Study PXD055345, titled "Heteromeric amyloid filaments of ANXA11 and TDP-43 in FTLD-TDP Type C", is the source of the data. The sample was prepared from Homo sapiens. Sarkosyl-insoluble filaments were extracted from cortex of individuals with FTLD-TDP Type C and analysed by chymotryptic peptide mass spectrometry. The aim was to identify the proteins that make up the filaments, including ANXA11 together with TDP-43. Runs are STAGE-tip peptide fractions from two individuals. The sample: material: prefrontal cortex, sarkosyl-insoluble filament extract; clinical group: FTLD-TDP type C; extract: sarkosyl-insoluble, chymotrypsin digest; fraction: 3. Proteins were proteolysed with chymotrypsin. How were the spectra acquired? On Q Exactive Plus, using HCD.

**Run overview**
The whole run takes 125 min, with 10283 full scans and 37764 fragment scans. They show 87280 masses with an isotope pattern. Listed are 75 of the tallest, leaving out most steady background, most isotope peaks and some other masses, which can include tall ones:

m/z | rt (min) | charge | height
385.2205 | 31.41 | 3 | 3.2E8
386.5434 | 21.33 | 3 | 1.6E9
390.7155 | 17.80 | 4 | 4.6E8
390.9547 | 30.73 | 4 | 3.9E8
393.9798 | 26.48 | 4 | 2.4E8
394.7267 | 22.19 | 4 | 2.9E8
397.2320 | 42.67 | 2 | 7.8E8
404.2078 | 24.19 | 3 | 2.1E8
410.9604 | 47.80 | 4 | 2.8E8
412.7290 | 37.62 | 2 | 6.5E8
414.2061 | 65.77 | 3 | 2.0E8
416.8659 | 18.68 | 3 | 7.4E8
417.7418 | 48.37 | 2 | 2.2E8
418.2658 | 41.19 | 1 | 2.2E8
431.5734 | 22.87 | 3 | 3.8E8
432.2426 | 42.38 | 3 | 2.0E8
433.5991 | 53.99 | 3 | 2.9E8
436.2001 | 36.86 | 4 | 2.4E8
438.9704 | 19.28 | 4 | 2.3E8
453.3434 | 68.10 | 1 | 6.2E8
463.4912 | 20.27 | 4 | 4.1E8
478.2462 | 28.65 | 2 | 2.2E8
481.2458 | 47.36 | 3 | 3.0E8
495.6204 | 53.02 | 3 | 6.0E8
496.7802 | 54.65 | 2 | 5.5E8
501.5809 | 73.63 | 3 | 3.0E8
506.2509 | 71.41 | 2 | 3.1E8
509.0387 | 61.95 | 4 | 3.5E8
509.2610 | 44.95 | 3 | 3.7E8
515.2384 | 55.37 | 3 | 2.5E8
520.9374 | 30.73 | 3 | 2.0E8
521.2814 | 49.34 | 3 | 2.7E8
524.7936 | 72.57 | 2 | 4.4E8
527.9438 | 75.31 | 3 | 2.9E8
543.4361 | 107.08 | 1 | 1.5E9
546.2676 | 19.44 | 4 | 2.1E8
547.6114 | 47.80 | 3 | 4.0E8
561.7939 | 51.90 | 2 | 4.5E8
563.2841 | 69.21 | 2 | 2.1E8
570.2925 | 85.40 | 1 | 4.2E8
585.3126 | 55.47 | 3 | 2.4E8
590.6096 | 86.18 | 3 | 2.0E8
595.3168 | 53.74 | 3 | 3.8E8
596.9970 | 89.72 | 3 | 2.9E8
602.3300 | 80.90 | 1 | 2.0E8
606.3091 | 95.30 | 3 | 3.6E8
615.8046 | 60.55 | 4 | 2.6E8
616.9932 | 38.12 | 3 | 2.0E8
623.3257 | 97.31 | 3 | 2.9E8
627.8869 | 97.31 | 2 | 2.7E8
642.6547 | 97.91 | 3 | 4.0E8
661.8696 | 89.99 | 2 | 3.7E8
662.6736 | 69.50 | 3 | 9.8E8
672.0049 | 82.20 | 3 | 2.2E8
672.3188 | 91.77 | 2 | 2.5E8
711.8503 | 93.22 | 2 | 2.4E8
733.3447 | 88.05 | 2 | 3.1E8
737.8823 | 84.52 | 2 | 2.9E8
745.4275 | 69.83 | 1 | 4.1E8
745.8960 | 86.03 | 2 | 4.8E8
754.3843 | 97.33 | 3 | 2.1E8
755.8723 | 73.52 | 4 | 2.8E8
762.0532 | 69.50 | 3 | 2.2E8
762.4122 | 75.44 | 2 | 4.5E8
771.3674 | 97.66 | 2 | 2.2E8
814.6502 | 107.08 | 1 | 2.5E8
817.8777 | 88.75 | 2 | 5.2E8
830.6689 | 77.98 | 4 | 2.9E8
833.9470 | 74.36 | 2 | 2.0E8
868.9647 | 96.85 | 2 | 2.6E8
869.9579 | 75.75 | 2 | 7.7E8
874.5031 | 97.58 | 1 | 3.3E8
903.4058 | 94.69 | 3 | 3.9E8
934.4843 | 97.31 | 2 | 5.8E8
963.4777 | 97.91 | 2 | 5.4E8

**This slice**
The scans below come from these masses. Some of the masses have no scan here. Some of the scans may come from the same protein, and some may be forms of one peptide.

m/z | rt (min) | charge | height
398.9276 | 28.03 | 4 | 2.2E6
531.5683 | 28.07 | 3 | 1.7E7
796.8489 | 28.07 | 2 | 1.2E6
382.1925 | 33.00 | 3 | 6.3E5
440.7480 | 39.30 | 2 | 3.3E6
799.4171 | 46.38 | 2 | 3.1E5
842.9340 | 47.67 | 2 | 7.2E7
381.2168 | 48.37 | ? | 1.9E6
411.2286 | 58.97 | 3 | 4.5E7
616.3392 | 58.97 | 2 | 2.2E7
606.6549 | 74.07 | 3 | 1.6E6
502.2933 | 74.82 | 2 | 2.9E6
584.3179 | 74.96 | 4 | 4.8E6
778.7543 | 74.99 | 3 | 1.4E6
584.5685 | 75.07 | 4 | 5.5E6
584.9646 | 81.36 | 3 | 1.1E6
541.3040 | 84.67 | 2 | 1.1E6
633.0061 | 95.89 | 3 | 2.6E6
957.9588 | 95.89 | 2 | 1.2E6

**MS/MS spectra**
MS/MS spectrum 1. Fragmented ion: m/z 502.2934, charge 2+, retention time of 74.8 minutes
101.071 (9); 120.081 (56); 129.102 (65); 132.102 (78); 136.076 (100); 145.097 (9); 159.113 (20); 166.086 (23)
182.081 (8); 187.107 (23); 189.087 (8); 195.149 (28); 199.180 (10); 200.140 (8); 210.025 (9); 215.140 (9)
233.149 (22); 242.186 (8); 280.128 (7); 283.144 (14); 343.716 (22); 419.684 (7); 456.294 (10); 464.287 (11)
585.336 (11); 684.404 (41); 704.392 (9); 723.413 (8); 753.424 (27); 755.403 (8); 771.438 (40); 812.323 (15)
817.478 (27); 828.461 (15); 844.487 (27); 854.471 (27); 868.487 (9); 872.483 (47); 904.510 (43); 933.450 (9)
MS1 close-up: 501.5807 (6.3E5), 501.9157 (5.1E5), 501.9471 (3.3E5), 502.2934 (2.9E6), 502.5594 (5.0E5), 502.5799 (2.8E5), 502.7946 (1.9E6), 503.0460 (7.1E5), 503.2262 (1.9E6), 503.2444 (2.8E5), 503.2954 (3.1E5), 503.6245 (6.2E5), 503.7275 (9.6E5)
Top candidate: VSIRLDSTL
Confidence in the match: confident
Competing matches: none in contention
Explained peaks: {"y1": 132.102, "a2": 159.113, "b2": 187.107, "int ST": 189.087, "y2-H2O": 215.140, "y2": 233.149, "b4": 456.294, "b6": 684.404, "y6": 704.392, "b7-H2O": 753.424, "b7": 771.438, "y7": 817.478, "a8": 844.487, "b8-H2O": 854.471, "b8": 872.483, "y8": 904.510}

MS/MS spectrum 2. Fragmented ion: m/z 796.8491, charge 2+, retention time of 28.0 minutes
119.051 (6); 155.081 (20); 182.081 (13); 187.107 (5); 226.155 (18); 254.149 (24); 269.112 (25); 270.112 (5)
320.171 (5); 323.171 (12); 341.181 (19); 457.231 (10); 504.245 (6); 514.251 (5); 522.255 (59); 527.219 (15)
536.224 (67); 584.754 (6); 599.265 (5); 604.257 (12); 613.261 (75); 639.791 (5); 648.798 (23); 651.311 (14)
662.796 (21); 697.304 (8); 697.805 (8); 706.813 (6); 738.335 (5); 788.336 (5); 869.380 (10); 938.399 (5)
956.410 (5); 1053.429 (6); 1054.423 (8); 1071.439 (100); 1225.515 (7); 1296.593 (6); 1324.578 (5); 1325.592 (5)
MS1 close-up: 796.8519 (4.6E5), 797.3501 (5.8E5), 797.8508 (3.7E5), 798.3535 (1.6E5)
Top candidate: RYHGHSMSDPGVSY
Confidence in the match: confident
Competing matches: none in contention
Explained peaks: {"int PG": 155.081, "y1": 182.081, "int VS": 187.107, "int PGV": 254.149, "y2": 269.112, "b2": 320.171, "int PGVS": 341.181, "b3": 457.231, "y5-H2O": 504.245, "b4": 514.251, "y5": 522.255, "b9-H2O^2": 527.219, "b9^2": 536.224, "b10^2": 584.754, "b11-H2O^2": 604.257, "b11^2": 613.261, "b5": 651.311, "b12^2": 662.796, "b13-H2O^2": 697.304, "b13-H2O^2 M+1": 697.805, "b6": 738.335, "precursor-NH3^2": 788.336, "b7": 869.380, "b8-H2O": 938.399, "b8": 956.410, "b9-H2O": 1053.429, "b9-NH3": 1054.423, "b9": 1071.439, "b11": 1225.515, "a12": 1296.593, "b12": 1324.578, "b12 M+1": 1325.592}

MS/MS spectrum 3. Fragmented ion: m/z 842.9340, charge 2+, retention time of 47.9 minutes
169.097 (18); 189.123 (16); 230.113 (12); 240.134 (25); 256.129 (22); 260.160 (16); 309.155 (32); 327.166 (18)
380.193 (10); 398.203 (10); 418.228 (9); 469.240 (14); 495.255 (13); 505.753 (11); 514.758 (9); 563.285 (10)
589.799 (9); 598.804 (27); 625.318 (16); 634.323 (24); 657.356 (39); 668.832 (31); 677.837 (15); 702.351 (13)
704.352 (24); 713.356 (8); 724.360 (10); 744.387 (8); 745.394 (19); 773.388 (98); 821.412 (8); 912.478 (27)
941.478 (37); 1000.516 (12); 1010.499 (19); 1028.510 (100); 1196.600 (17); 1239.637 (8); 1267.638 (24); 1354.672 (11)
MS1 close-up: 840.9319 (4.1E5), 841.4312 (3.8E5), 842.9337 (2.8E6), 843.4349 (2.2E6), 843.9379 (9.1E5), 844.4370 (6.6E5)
Top candidate: SVGRQSSAPASPAASAAGL
Confidence in the match: confident
Competing matches: none in contention
Explained peaks: {"b2-H2O": 169.097, "y2": 189.123, "int AAS": 230.113, "int APA": 240.134, "int SAP": 256.129, "y3": 260.160, "int SAPA": 327.166, "int PAASA": 398.203, "y5": 418.228, "int PAASAA": 469.240, "int PASPAA": 495.255, "b11-H2O^2": 505.753, "b11^2": 514.758, "b12^2": 563.285, "b13-H2O^2": 589.799, "b13^2": 598.804, "b14-H2O^2": 625.318, "b14^2": 634.323, "y8": 657.356, "b15-H2O^2": 668.832, "b15^2": 677.837, "b7": 702.351, "b16-H2O^2": 704.352, "b16^2": 713.356, "y9": 744.387, "a8": 745.394, "b8": 773.388, "y11": 912.478, "b10": 941.478, "a11": 1000.516, "b11-H2O": 1010.499, "b11": 1028.510, "b13": 1196.600, "a14": 1239.637, "b14": 1267.638, "b15": 1354.672}

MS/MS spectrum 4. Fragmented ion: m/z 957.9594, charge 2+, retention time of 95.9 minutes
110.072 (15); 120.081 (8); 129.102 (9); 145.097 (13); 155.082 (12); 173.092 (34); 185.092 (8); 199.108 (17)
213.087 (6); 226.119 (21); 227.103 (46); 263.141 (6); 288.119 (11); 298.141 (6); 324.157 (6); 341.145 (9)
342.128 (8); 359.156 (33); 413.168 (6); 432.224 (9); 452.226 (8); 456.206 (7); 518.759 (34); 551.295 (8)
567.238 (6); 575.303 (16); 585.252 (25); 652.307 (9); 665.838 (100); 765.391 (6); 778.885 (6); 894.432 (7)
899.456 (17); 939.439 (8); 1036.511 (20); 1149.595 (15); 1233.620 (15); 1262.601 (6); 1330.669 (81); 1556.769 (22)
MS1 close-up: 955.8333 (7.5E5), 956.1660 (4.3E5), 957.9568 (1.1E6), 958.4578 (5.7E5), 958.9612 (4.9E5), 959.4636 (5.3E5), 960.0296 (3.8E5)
Top candidate: ATADPEPPLEELGYHIY
Confidence in the match: confident
Competing matches: none in contention
Explained peaks: {"immonium H": 110.072, "a2": 145.097, "b2-H2O": 155.082, "b2": 173.092, "int DP-CO": 185.092, "int PE-CO": 199.108, "int DP": 213.087, "b3-H2O": 226.119, "int PE": 227.103, "int TAD": 288.119, "int PEP": 324.157, "b4-H2O": 341.145, "int DPE": 342.128, "b4": 359.156, "int ADPE": 413.168, "y3": 432.224, "b5": 456.206, "b6-H2O": 567.238, "b6": 585.252, "y5": 652.307, "y11^2": 665.838, "y6": 765.391, "y13^2": 778.885, "y7": 894.432, "y10": 1233.620, "y11": 1330.669, "y13": 1556.769}

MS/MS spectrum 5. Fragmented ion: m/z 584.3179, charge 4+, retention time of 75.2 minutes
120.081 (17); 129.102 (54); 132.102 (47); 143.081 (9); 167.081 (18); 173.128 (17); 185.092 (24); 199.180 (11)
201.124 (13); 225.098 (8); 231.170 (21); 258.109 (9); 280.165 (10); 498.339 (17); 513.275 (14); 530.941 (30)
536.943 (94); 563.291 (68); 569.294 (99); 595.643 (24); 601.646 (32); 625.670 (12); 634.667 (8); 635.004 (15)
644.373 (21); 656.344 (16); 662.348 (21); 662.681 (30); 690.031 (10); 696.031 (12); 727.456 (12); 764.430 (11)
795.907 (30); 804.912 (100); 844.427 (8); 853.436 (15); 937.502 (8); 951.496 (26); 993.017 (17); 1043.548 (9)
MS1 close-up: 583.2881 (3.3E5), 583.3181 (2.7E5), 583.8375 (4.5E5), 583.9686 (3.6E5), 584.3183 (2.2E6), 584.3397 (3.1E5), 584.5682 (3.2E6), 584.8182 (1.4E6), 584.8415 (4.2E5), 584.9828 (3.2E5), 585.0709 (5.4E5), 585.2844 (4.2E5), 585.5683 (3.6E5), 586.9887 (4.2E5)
Top candidate: EIKKC[+57.0215]DLHRLEEGPPVTTVL
Confidence in the match: probable
Competing matches: none in contention
Explained peaks: {"y1": 132.102, "int VT-CO": 173.128, "int VT": 201.124, "y2": 231.170, "b13^3": 536.943, "b14^3": 569.294, "b15^3": 601.646, "b16^3": 634.667, "b16^3 M+1": 635.004, "b13-H2O^2": 795.907, "b13^2": 804.912, "b14-H2O^2": 844.427, "b14^2": 853.436, "b16^2": 951.496, "b17-H2O^2": 993.017, "b18-H2O^2": 1043.548}

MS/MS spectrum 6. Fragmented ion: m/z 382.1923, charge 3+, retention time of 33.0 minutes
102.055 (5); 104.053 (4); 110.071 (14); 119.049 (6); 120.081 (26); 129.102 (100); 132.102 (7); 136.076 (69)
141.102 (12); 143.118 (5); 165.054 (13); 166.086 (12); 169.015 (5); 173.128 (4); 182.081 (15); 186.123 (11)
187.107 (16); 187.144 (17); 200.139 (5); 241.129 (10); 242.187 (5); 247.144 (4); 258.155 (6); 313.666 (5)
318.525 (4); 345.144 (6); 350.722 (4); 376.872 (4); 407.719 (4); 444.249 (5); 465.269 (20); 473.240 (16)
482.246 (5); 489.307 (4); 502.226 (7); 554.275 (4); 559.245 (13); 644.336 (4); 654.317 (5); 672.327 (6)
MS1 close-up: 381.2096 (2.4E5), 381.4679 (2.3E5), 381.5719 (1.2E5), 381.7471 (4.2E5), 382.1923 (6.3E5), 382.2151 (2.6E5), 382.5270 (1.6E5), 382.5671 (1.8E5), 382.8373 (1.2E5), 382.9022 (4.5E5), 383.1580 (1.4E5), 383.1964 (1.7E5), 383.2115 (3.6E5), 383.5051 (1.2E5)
Top candidate: TREDGLKYY
Confidence in the match: confident
Competing matches: none in contention
Explained peaks: {"immonium E": 102.055, "immonium Y": 136.076, "y1": 182.081, "b2-NH3": 241.129, "b2": 258.155, "y5-NH3^2": 313.666, "y2": 345.144, "y3": 473.240, "b8^2": 482.246, "b4": 502.226, "b5": 559.245, "a6": 644.336, "b6-H2O": 654.317, "b6": 672.327}

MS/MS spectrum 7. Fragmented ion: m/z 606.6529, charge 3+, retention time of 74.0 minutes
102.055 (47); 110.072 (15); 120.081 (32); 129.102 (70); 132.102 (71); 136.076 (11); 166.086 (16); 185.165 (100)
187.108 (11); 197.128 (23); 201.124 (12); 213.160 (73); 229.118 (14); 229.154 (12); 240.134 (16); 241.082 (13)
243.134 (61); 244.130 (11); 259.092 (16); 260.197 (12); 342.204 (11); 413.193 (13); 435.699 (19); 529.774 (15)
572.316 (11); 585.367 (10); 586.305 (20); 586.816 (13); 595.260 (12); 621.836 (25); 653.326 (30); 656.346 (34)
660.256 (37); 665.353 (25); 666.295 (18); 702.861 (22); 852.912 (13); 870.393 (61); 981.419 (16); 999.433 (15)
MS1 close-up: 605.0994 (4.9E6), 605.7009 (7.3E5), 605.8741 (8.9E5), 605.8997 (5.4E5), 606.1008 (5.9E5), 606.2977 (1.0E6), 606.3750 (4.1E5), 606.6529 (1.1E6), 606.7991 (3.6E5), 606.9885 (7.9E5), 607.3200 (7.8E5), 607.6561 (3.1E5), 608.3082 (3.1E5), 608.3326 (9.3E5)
Top candidate: LKDRMVNSNLASVEEL
Confidence in the match: probable
Competing matches: none in contention
Explained peaks: {"immonium E": 102.055, "y1": 132.102, "y2-H2O": 243.134, "b9^2": 529.774, "b11^2": 621.836, "b12-H2O^2": 656.346, "b12^2": 665.353}

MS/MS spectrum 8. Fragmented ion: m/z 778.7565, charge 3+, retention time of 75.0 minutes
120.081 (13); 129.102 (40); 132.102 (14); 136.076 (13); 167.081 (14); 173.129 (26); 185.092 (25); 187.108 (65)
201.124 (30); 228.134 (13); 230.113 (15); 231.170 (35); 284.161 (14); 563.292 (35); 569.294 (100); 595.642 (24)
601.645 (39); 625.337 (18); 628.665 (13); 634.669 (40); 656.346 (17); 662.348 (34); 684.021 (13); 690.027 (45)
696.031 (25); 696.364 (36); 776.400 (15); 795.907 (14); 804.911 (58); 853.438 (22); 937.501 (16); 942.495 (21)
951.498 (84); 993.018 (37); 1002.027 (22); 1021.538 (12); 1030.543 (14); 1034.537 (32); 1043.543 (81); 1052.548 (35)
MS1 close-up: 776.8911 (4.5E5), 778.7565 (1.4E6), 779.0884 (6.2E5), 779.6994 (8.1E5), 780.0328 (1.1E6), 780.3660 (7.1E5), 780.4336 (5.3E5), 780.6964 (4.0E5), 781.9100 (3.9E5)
Same neutral mass as scan 5, in a different charge state and at about the same time. Shared peaks include scan 5's b13^2, b14^2, b16^2, y1 and y2.
Top candidate: EIKKC[+57.0215]DLHRLEEGPPVTTVL
Confidence in the match: probable
Competing matches: none in contention
Explained peaks: {"y1": 132.102, "y2": 231.170, "b12^2": 776.400, "b13-H2O^2": 795.907, "b13^2": 804.911, "b14^2": 853.438, "b16-H2O^2": 942.495, "b16^2": 951.498, "b17-H2O^2": 993.018, "b17^2": 1002.027, "b18-H2O^2": 1043.543, "b18^2": 1052.548}

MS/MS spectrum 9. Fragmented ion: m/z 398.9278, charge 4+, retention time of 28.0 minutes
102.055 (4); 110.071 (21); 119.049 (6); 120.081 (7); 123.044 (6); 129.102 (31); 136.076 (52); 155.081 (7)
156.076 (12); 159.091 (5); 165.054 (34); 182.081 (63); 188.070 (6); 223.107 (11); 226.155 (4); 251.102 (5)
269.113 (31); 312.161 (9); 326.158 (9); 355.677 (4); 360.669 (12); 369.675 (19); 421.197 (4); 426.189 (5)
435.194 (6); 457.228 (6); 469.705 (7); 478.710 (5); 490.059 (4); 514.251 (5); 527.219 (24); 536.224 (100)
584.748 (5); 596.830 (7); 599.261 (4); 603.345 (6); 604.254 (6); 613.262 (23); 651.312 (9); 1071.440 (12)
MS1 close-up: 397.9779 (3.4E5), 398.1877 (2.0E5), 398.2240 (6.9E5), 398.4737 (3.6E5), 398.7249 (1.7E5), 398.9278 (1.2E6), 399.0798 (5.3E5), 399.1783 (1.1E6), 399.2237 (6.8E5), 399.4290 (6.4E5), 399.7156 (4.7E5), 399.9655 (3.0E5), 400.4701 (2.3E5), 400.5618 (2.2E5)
Same neutral mass as scan 2, at another charge and at about the same time. Recurring here: scan 2's b4, b5, b9, b9^2, b10^2, b11^2, y1 and y2.
Top candidate: RYHGHSMSDPGVSY
Confidence in the match: confident
Competing matches: none in contention
Explained peaks: {"immonium H": 110.071, "immonium Y": 136.076, "int PG": 155.081, "y1": 182.081, "y2-H2O": 251.102, "y2": 269.113, "b5^2": 326.158, "b6-H2O^2": 360.669, "b6^2": 369.675, "b7-H2O^2": 426.189, "b7^2": 435.194, "b3": 457.228, "b8-H2O^2": 469.705, "b8^2": 478.710, "b4": 514.251, "b9-H2O^2": 527.219, "b9^2": 536.224, "b10^2": 584.748, "b11-H2O^2": 604.254, "b11^2": 613.262, "b5": 651.312, "b9": 1071.440}

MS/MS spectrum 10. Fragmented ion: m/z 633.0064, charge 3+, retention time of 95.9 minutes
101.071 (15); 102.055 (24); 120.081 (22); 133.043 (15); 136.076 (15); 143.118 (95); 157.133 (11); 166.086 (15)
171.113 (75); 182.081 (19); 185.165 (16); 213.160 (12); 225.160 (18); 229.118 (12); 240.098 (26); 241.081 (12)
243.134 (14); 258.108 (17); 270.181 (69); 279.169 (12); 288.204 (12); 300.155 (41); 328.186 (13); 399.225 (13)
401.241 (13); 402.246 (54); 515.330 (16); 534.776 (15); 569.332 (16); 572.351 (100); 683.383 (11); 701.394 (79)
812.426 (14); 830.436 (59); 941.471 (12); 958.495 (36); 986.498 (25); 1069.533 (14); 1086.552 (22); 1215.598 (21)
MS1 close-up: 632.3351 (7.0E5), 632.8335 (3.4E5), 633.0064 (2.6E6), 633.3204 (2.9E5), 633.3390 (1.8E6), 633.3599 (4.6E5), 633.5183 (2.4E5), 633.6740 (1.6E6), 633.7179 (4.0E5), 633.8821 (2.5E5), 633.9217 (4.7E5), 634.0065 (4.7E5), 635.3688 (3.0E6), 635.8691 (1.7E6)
Top candidate: GIVLDALEQQEEGINRL
Confidence in the match: confident
Competing matches: none in contention
Explained peaks: {"immonium Q": 101.071, "immonium E": 102.055, "a2": 143.118, "b2": 171.113, "int IV-CO": 185.165, "int IV": 213.160, "int LD": 229.118, "int EQ-H2O": 240.098, "int LE": 243.134, "int EQ": 258.108, "b3": 270.181, "y2": 288.204, "int LDA": 300.155, "int VLD": 328.186, "int VLDA": 399.225, "y3": 402.246, "y4": 515.330, "y9-H2O^2": 534.776, "b6": 569.332, "y5": 572.351, "y6-H2O": 683.383, "y6": 701.394, "y7-H2O": 812.426, "y7": 830.436, "y8-NH3": 941.471, "y8": 958.495, "y9-NH3": 1069.533, "y9": 1086.552, "y10": 1215.598}

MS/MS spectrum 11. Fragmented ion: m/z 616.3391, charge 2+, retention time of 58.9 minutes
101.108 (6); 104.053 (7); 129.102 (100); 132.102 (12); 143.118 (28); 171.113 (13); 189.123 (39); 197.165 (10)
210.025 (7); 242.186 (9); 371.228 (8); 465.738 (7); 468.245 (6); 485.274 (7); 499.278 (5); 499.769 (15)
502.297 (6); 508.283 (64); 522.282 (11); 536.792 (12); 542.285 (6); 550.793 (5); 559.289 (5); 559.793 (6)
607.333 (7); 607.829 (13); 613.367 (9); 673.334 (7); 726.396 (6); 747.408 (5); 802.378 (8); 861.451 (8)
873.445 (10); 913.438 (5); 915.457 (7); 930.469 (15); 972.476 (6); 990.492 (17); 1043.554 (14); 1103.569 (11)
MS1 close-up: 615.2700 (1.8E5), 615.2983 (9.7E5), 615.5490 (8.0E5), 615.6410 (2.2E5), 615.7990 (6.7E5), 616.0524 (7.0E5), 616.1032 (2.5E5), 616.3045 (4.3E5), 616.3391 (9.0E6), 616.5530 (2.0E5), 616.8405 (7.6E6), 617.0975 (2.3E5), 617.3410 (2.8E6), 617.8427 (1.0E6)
Top candidate: KLENKMEGIGL
Confidence in the match: confident
Competing matches: none in contention
Explained peaks: {"a1": 101.108, "immonium M": 104.053, "y1": 132.102, "y2-H2O": 171.113, "y2": 189.123, "b2": 242.186, "b3": 371.228, "b8^2": 465.738, "b4-NH3": 468.245, "b4": 485.274, "b9^2": 522.282, "b10-NH3^2": 542.285, "b10^2": 550.793, "precursor-H2O^2": 607.333, "precursor-NH3^2": 607.829, "b5": 613.367, "b6-H2O": 726.396, "y7": 747.408, "y8": 861.451, "b7": 873.445, "b8-NH3": 913.438, "b8": 930.469, "y9-H2O": 972.476, "y9": 990.492, "b9": 1043.554, "y10": 1103.569}

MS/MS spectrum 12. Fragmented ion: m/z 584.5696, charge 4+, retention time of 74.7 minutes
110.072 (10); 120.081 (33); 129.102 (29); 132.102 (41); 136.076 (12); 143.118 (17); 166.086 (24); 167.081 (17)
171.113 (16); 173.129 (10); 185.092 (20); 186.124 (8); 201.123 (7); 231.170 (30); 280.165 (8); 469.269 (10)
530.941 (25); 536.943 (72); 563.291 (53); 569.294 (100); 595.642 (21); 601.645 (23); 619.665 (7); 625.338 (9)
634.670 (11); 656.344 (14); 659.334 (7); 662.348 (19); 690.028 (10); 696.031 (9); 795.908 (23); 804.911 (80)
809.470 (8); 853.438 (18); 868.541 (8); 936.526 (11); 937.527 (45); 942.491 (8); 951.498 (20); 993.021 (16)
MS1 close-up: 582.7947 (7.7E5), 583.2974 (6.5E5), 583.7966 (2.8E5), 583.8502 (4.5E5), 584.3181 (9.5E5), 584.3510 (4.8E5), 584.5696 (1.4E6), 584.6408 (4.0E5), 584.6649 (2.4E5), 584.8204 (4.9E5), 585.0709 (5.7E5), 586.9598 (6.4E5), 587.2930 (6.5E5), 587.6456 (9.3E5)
Top candidate: EIKKC[+57.0215]DLHRLEEGPPVTTVL picked at isotope +1
Confidence in the match: probable
Competing matches: none in contention
Explained peaks: {"immonium H": 110.072, "y1": 132.102, "int VT-CO": 173.129, "int VT": 201.123, "y2": 231.170, "b13^3": 536.943, "b14^3": 569.294, "b15^3": 601.645, "b16^3": 634.670, "b13-H2O^2": 795.908, "b13^2": 804.911, "b14^2": 853.438, "b16-H2O^2": 942.491, "b16^2": 951.498, "b17-H2O^2": 993.021}

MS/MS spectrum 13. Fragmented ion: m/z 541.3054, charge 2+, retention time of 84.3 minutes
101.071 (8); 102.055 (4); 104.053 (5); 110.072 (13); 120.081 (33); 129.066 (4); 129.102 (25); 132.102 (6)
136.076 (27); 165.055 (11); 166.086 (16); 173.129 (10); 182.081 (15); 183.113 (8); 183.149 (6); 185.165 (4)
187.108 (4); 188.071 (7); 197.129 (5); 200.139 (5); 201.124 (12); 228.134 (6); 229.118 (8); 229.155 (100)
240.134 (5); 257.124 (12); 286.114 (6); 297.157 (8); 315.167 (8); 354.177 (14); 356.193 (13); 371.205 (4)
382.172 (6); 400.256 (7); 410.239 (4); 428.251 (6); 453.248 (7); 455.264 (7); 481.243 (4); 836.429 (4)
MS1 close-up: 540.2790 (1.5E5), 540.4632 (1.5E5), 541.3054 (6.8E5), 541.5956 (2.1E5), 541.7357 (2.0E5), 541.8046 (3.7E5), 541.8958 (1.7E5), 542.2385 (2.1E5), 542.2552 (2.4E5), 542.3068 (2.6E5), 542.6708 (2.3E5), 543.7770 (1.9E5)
Top candidate: GGNGIVGAQVPL
Confidence in the match: likely
Competing matches: none in contention
Explained peaks: {"immonium Q": 101.071, "y1": 132.102, "int VGA": 228.134, "y2": 229.155, "int GAQ": 257.124, "b4": 286.114, "int VGAQ": 356.193, "b5-NH3": 382.172, "b6-NH3": 481.243, "b10-NH3": 836.429}

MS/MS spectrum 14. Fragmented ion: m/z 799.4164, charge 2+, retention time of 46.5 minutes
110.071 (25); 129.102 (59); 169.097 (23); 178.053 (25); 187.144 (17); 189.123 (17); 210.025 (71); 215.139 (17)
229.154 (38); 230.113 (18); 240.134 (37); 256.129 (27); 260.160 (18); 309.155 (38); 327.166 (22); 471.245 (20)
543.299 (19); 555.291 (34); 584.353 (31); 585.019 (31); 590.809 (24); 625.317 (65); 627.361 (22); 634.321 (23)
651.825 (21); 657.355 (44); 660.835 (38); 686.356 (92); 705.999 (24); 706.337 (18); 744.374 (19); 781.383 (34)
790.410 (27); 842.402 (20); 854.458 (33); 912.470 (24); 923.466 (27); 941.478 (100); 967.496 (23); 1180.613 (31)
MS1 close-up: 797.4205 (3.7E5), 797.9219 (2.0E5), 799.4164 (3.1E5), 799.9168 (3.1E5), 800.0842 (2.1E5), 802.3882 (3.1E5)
Compared with scan 3, the neutral mass is about 87.04 Da lighter. Shared peaks include that scan's y2, y3, y8 and y11. Moved by the same mass, divided by the ion's charge: scan 3's b8 to 686.356 (b7 here), b10 to 854.458 (b9 here), b11 to 941.478 (b10 here), b11^2 to 471.245 (b10^2 here), b13^2 to 555.291 (b12^2 here).
Top candidate: VGRQSSAPASPAASAAGL
Confidence in the match: probable
Competing matches: none in contention
Explained peaks: {"a2": 129.102, "int AP": 169.097, "y2": 189.123, "int AAS": 230.113, "int APA": 240.134, "int SAP": 256.129, "y3": 260.160, "int SAPA": 327.166, "b10^2": 471.245, "b12^2": 555.291, "b13^2": 590.809, "b14-H2O^2": 625.317, "b14^2": 634.321, "y8": 657.355, "b15-H2O^2": 660.835, "b7": 686.356, "precursor-H2O^2": 790.410, "b9": 854.458, "y11": 912.470, "b10-H2O": 923.466, "b10": 941.478, "b13": 1180.613}

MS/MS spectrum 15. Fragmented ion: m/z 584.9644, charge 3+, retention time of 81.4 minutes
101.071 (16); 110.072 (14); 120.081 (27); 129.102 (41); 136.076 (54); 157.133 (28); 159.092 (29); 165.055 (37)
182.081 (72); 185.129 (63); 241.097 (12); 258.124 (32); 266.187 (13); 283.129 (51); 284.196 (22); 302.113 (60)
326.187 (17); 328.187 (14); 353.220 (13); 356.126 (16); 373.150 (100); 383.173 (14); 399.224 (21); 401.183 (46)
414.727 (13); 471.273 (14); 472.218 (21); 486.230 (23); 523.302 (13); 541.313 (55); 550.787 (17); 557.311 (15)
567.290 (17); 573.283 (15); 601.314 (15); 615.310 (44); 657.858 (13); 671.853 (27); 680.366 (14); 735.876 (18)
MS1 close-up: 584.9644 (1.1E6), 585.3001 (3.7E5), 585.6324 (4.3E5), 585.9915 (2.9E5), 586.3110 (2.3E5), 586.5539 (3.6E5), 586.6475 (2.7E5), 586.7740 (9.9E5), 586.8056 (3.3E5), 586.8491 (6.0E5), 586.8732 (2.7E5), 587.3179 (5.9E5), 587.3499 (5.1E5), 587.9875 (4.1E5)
Top candidate: C[+57.0215]RSGKGPILMELQTY
Confidence in the match: probable
Competing matches: none in contention
Explained peaks: {"immonium Q": 101.071, "immonium Y": 136.076, "y1": 182.081, "y2": 283.129, "b10^2": 550.787, "b11^2": 615.310, "b12^2": 671.853, "b13^2": 735.876}

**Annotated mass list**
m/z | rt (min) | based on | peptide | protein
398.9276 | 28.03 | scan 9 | RYHGHSMSDPGVSY | PDHA1 (or a close relative)
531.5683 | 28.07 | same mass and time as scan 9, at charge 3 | RYHGHSMSDPGVSY | PDHA1 (or a close relative)
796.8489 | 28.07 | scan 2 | RYHGHSMSDPGVSY | PDHA1 (or a close relative)
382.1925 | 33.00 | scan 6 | TREDGLKYY | PDHA1
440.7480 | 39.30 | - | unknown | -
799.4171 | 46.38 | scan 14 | VGRQSSAPASPAASAAGL | CAMK2G (or a close relative)
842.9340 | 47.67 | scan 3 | SVGRQSSAPASPAASAAGL | CAMK2G (or a close relative)
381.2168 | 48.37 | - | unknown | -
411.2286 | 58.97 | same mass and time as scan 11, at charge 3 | KLENKMEGIGL | ARL6IP5
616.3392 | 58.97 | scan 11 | KLENKMEGIGL | ARL6IP5
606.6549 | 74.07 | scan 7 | LKDRMVNSNLASVEEL | PDHA1
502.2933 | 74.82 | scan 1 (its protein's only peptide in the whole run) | VSIRLDSTL | MAPK8IP3 (or a close relative) (rests on one peptide)
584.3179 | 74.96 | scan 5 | EIKKC[+57.0215]DLHRLEEGPPVTTVL | PDHA1
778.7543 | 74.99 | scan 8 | EIKKC[+57.0215]DLHRLEEGPPVTTVL | PDHA1
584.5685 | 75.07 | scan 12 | EIKKC[+57.0215]DLHRLEEGPPVTTVL picked at isotope +1 | PDHA1
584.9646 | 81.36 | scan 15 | C[+57.0215]RSGKGPILMELQTY | PDHA1 (or a close relative)
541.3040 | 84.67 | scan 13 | GGNGIVGAQVPL (uncertain) | PDHA1, if the peptide is right
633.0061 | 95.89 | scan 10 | GIVLDALEQQEEGINRL | ARL6IP5
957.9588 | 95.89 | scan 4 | ATADPEPPLEELGYHIY | PDHA1

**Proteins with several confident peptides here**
- Scans 2, 4, 5, 6, 7, 8, 9, 12 and 15: 6 peptides of Pyruvate dehydrogenase E1 component subunit alpha, somatic form, mitochondrial (PDHA1, P08559). These scans cover residues 37-65, 273-301, 320-335 and 353-369 of its 390 residues. 2 of the peptides could also come from a close relative. Scan 13 may belong here too.
- Scans 3 and 14: 2 peptides of Isoform 6 of Calcium/calmodulin-dependent protein kinase type II subunit gamma (CAMK2G, Q13555-6). These scans cover residues 315-333 of its 588 residues. Each could also come from a close relative.
- Scans 10 and 11: 2 peptides of PRA1 family protein 3 (ARL6IP5, O75915). These scans cover residues 147-157 and 163-179 of its 188 residues.